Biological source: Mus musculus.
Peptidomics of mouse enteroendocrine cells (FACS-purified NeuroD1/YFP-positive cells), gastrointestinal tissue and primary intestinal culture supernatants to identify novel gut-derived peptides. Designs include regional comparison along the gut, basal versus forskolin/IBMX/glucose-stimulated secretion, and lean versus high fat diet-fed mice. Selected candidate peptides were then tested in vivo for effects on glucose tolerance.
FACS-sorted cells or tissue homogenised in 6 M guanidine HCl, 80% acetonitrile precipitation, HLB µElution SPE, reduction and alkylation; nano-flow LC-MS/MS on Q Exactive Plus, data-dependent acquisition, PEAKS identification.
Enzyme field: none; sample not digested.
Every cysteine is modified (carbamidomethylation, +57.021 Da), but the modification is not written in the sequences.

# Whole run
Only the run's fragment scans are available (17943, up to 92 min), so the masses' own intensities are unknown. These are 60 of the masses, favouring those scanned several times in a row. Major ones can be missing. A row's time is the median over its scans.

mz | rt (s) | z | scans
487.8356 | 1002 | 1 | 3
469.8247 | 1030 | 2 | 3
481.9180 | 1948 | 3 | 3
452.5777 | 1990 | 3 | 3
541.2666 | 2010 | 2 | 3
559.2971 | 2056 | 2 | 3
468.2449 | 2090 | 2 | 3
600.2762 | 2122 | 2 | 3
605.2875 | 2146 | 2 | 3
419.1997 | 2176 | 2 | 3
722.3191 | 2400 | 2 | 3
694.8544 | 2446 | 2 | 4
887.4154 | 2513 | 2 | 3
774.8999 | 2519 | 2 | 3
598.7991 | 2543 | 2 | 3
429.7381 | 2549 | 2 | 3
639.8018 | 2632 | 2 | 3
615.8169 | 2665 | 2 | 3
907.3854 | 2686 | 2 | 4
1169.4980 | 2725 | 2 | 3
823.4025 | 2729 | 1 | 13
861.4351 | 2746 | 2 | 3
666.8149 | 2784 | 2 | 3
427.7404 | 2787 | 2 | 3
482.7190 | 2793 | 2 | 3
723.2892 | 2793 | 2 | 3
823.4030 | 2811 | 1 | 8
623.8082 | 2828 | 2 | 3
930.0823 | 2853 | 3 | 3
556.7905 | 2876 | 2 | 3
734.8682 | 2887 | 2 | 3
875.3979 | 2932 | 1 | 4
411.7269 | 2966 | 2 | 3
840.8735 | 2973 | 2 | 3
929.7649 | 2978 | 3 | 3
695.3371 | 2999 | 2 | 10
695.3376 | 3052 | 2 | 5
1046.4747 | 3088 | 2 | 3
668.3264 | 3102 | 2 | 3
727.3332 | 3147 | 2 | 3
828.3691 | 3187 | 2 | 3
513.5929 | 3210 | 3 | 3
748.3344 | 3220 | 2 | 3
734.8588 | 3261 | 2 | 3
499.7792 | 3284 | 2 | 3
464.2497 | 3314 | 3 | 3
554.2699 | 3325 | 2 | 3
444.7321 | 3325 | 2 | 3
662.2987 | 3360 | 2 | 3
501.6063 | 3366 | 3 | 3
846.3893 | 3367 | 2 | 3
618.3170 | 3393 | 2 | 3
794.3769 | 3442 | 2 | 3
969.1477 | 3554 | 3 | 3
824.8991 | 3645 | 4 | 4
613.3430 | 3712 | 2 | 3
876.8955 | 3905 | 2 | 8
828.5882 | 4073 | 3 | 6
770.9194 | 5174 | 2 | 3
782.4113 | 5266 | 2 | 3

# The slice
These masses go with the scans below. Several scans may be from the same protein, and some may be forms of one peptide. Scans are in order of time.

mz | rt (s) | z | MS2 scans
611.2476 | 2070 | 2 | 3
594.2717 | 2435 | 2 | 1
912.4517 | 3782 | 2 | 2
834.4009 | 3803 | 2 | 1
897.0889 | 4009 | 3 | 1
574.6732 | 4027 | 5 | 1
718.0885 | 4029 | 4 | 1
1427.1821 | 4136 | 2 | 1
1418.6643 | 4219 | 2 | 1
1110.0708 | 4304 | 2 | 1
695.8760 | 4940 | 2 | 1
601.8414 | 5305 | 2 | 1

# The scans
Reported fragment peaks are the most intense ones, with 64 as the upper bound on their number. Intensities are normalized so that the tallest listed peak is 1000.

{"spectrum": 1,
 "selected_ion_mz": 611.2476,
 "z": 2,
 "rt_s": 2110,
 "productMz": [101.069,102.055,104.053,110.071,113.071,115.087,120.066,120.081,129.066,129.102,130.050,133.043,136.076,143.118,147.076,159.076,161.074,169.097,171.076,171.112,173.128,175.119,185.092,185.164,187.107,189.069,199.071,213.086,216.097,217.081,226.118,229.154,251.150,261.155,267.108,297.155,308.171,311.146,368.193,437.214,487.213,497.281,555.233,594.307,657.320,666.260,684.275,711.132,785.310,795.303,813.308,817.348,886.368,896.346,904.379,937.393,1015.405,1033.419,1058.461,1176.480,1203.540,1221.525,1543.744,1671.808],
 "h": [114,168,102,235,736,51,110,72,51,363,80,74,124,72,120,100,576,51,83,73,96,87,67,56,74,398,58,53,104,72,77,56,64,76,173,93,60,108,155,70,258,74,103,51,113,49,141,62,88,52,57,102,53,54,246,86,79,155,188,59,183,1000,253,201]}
Suggested sequence: GMESCGIHETT
ID confidence: very strong
From: Actin, cytoplasmic 1 (Actb, P60710) (or a close relative)
Ion assignments:
102.055 y1-H2O
104.053 M immonium
110.071 H immonium
120.066 y1
133.043 C(cam) immonium
161.074 a2
189.069 b2
308.171 internal GIH
437.214 internal GIHE
487.213 y4
657.320 y6
817.348 y7
886.368 y8-H2O
904.379 y8
1015.405 y9-H2O
1033.419 y9

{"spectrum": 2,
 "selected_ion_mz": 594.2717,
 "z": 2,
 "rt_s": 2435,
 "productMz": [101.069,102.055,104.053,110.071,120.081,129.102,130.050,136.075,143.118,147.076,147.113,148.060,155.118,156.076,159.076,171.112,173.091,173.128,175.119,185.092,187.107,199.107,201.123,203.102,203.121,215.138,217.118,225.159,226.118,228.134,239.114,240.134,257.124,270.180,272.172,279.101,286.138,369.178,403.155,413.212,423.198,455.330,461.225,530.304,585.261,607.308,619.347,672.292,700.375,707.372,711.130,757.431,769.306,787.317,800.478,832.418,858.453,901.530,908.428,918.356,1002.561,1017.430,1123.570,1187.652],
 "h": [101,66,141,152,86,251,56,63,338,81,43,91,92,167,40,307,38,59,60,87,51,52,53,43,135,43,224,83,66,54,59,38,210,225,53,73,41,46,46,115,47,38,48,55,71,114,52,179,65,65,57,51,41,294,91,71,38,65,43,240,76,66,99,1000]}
Suggested sequence: GIVMDSGDGVTH
ID confidence: very strong
From: Actin, cytoplasmic 1 (Actb, P60710) (or a close relative)
Ion assignments:
104.053 M immonium
110.071 H immonium
143.118 a2
156.076 y1
171.112 b2
239.114 y2-H2O
257.124 y2
270.180 b3
413.212 y4
585.261 y6
672.292 y7
769.306 y8-H2O
787.317 y8
918.356 y9
1017.430 y10

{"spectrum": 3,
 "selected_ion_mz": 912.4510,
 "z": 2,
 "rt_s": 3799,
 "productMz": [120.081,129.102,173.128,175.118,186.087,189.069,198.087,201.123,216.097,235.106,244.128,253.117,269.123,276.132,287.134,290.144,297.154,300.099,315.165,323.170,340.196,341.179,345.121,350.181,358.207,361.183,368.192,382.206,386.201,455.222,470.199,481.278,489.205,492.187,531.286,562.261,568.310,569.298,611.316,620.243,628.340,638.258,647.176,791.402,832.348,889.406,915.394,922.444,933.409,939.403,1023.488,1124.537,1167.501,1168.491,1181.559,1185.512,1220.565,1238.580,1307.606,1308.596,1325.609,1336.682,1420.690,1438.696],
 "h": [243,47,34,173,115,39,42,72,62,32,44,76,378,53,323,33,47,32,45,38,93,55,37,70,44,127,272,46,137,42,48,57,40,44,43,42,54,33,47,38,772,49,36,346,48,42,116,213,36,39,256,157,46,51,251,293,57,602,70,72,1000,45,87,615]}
Suggested sequence: ANTVLSGGTTMYPGIADR
ID confidence: very strong
From: Actin, cytoplasmic 1 (Actb, P60710) (or a close relative)
Ion assignments:
173.128 internal TV-CO
175.118 y1
186.087 b2
198.087 internal NT-H2O
201.123 internal TV
216.097 internal NT
269.123 b3-H2O
287.134 b3
290.144 y2
297.154 internal NTV-H2O
315.165 internal NTV
358.207 a4
361.183 y3
368.192 b4-H2O
386.201 b4
481.278 b5-H2O
531.286 y5
568.310 b6-H2O
611.316 y6-NH3
628.340 y6
791.402 y7
922.444 y8
1023.488 y9
1124.537 y10
1181.559 y11
1220.565 y12-H2O
1238.580 y12
1307.606 y13-H2O
1308.596 y13-NH3
1325.609 y13
1420.690 y14-H2O
1438.696 y14

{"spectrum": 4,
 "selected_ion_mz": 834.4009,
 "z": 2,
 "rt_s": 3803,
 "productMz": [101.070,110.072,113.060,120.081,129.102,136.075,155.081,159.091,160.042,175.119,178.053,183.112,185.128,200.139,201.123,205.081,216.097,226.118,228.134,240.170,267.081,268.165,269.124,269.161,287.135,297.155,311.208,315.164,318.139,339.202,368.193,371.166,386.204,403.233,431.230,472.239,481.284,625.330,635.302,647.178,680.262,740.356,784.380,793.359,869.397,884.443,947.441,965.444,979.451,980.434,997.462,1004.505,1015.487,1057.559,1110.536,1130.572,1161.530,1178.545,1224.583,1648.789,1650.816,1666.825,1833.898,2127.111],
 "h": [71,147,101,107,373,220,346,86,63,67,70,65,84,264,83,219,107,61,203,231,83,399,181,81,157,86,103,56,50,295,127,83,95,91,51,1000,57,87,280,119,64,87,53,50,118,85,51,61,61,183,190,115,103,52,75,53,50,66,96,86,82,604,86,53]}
Relative to scan 3, this peptide measures about 156.10 Da lighter. Shared peaks include that scan's b3 and b4. Moved by the same mass: that scan's y3 to 205.081 (y2 here), y6 to 472.239 (y5 here), y7 to 635.302 (y6 here).
Suggested sequence: ANTVLSGGTTMYPGIAD
ID confidence: strong
From: Actin, cytoplasmic 1 (Actb, P60710) (or a close relative)
Ion assignments:
136.075 Y immonium
205.081 y2
216.097 internal GGT
268.165 internal PGI
269.124 b3-H2O
287.135 b3
297.155 internal NTV-H2O
315.164 internal NTV
339.202 internal PGIA
368.193 b4-H2O
386.204 b4
431.230 internal YPGI
472.239 y5
625.330 b7-H2O
635.302 y6
784.380 b9-NH3
884.443 b10-H2O
1015.487 b11-H2O
1178.545 b12-H2O

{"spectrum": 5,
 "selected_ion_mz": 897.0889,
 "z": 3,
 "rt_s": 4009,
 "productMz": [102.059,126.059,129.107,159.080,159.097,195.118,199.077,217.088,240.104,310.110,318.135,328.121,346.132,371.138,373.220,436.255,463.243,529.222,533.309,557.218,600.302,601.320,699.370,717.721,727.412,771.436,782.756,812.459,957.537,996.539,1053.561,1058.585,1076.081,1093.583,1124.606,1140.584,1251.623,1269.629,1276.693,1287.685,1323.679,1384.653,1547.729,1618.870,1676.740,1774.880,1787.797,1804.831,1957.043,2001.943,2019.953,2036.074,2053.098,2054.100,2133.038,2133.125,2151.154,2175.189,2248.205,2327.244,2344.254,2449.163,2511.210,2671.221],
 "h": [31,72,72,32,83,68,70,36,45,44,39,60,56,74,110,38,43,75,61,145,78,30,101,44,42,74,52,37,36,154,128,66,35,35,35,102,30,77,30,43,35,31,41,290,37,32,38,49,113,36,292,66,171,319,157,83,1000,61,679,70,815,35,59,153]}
Suggested sequence: [-17.0265]-QQMWISKQEYDESGPSIVHRKC
ID confidence: very strong
From: Actin, cytoplasmic 1 (Actb, P60710) (or a close relative)
Ion assignments:
371.138 b3
463.243 y3
529.222 a4
557.218 b4
600.302 y4
699.370 y5
812.459 y6
996.539 y8
1053.561 y9
1140.584 y10
1251.623 y11-H2O
1269.629 y11
1384.653 y12
1547.729 y13
1787.797 y15-NH3
1804.831 y15
2001.943 y17-H2O
2019.953 y17
2133.038 y18
2511.210 b21

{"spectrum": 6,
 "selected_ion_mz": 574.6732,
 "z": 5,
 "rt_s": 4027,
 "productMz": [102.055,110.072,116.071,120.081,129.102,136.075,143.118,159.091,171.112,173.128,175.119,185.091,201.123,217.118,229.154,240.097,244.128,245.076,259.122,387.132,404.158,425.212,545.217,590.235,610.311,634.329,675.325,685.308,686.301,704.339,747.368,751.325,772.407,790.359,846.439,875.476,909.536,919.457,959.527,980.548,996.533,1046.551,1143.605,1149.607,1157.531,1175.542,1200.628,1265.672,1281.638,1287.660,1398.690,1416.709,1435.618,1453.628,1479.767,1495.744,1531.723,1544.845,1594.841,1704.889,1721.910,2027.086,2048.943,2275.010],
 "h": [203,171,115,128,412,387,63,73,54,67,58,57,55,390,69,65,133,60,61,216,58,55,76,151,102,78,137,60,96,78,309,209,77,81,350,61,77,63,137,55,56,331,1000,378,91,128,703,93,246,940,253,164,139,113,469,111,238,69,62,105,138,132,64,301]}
Suggested sequence: QQM[+15.9949]WISKQEYDESGPSIVHRKCF
ID confidence: very strong
From: Actin, cytoplasmic 1 (Actb, P60710) (or a close relative)
Ion assignments:
102.055 E immonium
110.072 H immonium
120.081 F immonium
136.075 Y immonium
159.091 W immonium
173.128 internal IS-CO
185.091 internal PS
201.123 internal IS
240.097 b2-NH3
245.076 internal DE
387.132 b3-NH3
404.158 b3
590.235 b4
610.311 y4
685.308 b5-H2O
686.301 b5-NH3
747.368 y5
790.359 b6
846.439 y6
959.527 y7
1046.551 y8
1143.605 y9
1157.531 b9-H2O
1175.542 b9
1200.628 y10
1287.660 y11
1398.690 y12-H2O
1416.709 y12
1435.618 b11-H2O
1453.628 b11
1531.723 y13

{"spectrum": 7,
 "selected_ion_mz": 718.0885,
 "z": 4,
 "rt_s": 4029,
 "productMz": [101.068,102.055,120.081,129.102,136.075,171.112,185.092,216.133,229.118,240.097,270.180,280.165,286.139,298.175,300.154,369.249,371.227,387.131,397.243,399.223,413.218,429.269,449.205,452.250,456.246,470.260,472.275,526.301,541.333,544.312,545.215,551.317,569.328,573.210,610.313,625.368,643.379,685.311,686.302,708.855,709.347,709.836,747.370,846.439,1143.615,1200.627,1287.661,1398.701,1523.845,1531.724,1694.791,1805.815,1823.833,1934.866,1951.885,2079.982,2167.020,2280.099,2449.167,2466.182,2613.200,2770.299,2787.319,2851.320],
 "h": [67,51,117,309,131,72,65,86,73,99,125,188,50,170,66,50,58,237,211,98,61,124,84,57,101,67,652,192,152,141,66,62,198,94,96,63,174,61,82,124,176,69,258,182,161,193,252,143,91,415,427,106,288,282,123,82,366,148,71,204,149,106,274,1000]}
Same neutral mass as scan 6, in a different charge state and at about the same time. The peaks in common include that scan's y4, y5, y6, y9, y10, y11 and y13.
Suggested sequence: QQM[+15.9949]WISKQEYDESGPSIVHRKCF
ID confidence: very strong
From: Actin, cytoplasmic 1 (Actb, P60710) (or a close relative)
Ion assignments:
102.055 E immonium
120.081 F immonium
136.075 Y immonium
185.092 internal PS
216.133 internal SK
240.097 b2-NH3
280.165 internal PSI-H2O
298.175 internal PSI
387.131 b3-NH3
397.243 internal PSIV
573.210 b4-NH3
610.313 y4
685.311 b5-H2O
708.855 y12++
747.370 y5
846.439 y6
1143.615 y9
1200.627 y10
1287.661 y11
1398.701 y12-H2O
1531.724 y13
1694.791 y14
1823.833 y15
1934.866 y16-NH3
1951.885 y16
2079.982 y17
2167.020 y18
2280.099 y19
2449.167 y20-NH3
2466.182 y20
2613.200 y21

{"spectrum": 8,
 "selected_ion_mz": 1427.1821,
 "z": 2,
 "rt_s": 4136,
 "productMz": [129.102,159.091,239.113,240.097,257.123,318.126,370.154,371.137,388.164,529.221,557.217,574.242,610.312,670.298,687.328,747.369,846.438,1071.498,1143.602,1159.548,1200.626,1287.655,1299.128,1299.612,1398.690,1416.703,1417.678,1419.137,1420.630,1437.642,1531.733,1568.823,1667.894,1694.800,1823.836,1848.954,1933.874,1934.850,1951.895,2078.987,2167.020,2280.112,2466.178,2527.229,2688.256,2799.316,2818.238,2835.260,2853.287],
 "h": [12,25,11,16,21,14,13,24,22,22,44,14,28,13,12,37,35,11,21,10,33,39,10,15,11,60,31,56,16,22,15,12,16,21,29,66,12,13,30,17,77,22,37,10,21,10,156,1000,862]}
Compared with scan 7, the neutral mass is about 15.98 Da lighter. Recurring here: that scan's y11, y13, y14, y15, y16, y18, y19 and y20.
Suggested sequence: QQMWISKQEYDESGPSIVHRKCF
ID confidence: very strong
From: Actin, cytoplasmic 1 (Actb, P60710) (or a close relative)
Ion assignments:
159.091 W immonium
239.113 b2-H2O
240.097 b2-NH3
257.123 b2
370.154 b3-H2O
371.137 b3-NH3
388.164 b3
557.217 b4-NH3
574.242 b4
610.312 y4
670.298 b5-NH3
687.328 b5
747.369 y5
846.438 y6
1143.602 y9
1159.548 b9
1200.626 y10
1287.655 y11
1398.690 y12-H2O
1416.703 y12
1420.630 b11-NH3
1437.642 b11
1531.733 y13
1694.800 y14
1823.836 y15
1933.874 y16-H2O
1934.850 y16-NH3
1951.895 y16
2167.020 y18
2280.112 y19
2466.178 y20
2688.256 b22

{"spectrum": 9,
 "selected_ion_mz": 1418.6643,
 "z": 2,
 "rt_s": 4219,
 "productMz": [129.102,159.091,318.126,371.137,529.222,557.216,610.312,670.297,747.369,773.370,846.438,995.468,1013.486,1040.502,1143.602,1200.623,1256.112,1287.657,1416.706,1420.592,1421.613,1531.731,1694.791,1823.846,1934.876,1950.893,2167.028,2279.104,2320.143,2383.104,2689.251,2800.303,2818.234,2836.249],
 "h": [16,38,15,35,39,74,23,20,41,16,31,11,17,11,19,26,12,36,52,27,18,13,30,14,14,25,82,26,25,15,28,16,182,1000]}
Relative to scan 8, the neutral mass is about 17.04 Da lighter. Recurring here: that scan's y9, y10, y11, y12, y13, y14, y15 and y18. Moved by the same mass: that scan's b3 to 371.137, b4 to 557.216, b5 to 670.297.
Suggested sequence: [-17.0265]-QQMWISKQEYDESGPSIVHRKCF
ID confidence: very strong
From: Actin, cytoplasmic 1 (Actb, P60710) (or a close relative)
Ion assignments:
159.091 W immonium
371.137 b3
529.222 a4
557.216 b4
610.312 y4
670.297 b5
747.369 y5
846.438 y6
995.468 b8-H2O
1013.486 b8
1040.502 y17++
1143.602 y9
1200.623 y10
1256.112 b21++
1287.657 y11
1416.706 y12
1531.731 y13
1694.791 y14
1823.846 y15
1934.876 y16-NH3
2167.028 y18
2383.104 b20

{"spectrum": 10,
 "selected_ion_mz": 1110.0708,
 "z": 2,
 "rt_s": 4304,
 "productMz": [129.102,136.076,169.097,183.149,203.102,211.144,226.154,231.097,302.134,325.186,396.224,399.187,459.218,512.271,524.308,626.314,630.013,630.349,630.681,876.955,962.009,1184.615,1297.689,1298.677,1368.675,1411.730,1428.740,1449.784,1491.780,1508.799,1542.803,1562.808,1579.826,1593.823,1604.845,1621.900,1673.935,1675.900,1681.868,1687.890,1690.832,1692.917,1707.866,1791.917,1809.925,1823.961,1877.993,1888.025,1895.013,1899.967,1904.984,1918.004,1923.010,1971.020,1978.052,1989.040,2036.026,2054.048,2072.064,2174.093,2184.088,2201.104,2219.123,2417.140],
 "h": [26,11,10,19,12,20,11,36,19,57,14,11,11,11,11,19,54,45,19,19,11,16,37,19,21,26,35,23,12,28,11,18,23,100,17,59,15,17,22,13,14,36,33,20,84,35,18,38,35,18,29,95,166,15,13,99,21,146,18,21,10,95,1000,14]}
Suggested sequence: TEAPLNPKANREKMTQIMF
ID confidence: very strong
From: Actin, cytoplasmic 1 (Actb, P60710) (or a close relative)
Ion assignments:
203.102 a2
231.097 b2
302.134 b3
325.186 internal PLN
396.224 internal APLN
399.187 b4
512.271 b5
626.314 b6
962.009 b17++
1368.675 y11
1449.784 b13
1562.808 b14-H2O
1593.823 y13
1681.868 b15
1690.832 y14-NH3
1707.866 y14
1791.917 b16-H2O
1809.925 b16
1895.013 a17
1904.984 b17-H2O
1918.004 y16
1923.010 b17
1971.020 y17-H2O
1989.040 y17
2036.026 b18-H2O
2054.048 b18
2219.123 precursor

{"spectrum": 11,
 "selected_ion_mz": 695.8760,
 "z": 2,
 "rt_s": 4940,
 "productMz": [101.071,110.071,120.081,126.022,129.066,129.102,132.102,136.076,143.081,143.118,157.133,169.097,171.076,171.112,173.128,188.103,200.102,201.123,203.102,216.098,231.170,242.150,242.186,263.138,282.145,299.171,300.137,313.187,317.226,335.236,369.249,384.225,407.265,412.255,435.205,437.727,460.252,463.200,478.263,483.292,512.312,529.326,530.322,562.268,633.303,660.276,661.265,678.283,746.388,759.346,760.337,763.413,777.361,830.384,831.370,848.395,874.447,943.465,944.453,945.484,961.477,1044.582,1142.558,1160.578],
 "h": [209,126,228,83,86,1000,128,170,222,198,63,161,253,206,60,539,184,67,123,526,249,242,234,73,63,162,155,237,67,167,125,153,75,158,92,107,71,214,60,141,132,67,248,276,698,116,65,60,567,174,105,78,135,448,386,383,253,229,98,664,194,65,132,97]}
Suggested sequence: NTPAMYVAIQAVL
ID confidence: very strong
From: Actin, cytoplasmic 1 (Actb, P60710) (or a close relative)
Ion assignments:
101.071 Q immonium
132.102 y1
136.076 Y immonium
188.103 a2
216.098 b2
231.170 y2
299.171 internal QAV
300.137 internal PAM
313.187 internal AIQ
384.225 internal AIQA
412.255 y4-H2O
463.200 internal PAMY
562.268 internal PAMYV
633.303 internal PAMYVA
660.276 b6-H2O
661.265 b6-NH3
678.283 b6
759.346 b7-H2O
760.337 b7-NH3
777.361 b7
830.384 b8-H2O
831.370 b8-NH3
848.395 b8
943.465 b9-H2O
944.453 b9-NH3
961.477 b9
1142.558 b11-H2O
1160.578 b11

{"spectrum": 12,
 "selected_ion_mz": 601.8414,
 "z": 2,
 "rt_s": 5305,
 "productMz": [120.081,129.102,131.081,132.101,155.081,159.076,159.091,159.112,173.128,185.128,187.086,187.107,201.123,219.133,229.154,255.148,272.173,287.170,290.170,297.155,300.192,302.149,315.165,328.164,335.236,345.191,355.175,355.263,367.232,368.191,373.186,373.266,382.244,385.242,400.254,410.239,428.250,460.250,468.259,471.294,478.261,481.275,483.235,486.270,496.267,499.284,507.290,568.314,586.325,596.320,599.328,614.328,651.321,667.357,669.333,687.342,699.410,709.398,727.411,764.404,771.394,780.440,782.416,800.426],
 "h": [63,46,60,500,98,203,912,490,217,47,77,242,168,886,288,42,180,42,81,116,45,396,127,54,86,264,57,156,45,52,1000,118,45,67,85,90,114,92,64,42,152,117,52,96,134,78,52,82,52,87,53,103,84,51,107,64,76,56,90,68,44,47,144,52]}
Suggested sequence: SVWIGGSILASL
ID confidence: very strong
From: Actin, cytoplasmic 1 (Actb, P60710) (or a close relative)
Ion assignments:
131.081 internal AS-CO
132.101 y1
159.076 internal AS
159.091 W immonium
159.112 a2
185.128 internal LA
187.107 b2
201.123 y2-H2O
219.133 y2
290.170 y3
315.165 internal IGGS
345.191 a3
355.175 b3-H2O
373.186 b3
385.242 y4-H2O
468.259 b4-H2O
486.270 b4
669.333 b7-H2O
687.342 b7
782.416 b8-H2O
800.426 b8

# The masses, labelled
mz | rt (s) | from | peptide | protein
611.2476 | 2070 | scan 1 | GMESCGIHETT | Actb (or a close relative)
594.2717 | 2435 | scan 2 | GIVMDSGDGVTH | Actb (or a close relative)
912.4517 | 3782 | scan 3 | ANTVLSGGTTMYPGIADR | Actb (or a close relative)
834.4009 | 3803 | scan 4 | ANTVLSGGTTMYPGIAD | Actb (or a close relative)
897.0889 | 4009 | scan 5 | [-17.0265]-QQMWISKQEYDESGPSIVHRKC | Actb (or a close relative)
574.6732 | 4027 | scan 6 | QQM[+15.9949]WISKQEYDESGPSIVHRKCF | Actb (or a close relative)
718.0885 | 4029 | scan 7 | QQM[+15.9949]WISKQEYDESGPSIVHRKCF | Actb (or a close relative)
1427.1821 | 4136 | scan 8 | QQMWISKQEYDESGPSIVHRKCF | Actb (or a close relative)
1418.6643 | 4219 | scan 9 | [-17.0265]-QQMWISKQEYDESGPSIVHRKCF | Actb (or a close relative)
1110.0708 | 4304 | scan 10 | TEAPLNPKANREKMTQIMF | Actb (or a close relative)
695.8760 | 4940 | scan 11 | NTPAMYVAIQAVL | Actb (or a close relative)
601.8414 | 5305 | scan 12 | SVWIGGSILASL | Actb (or a close relative)

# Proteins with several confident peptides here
- Scans 1, 2, 3, 4, 5, 6, 7, 8, 9, 10, 11 and 12: 9 peptides of Actin, cytoplasmic 1 (Actb, P60710). These scans cover residues 106-124, 128-140, 150-161, 268-278, 295-312, 338-349 and 353-375 of its 375 residues. Each could also come from a close relative.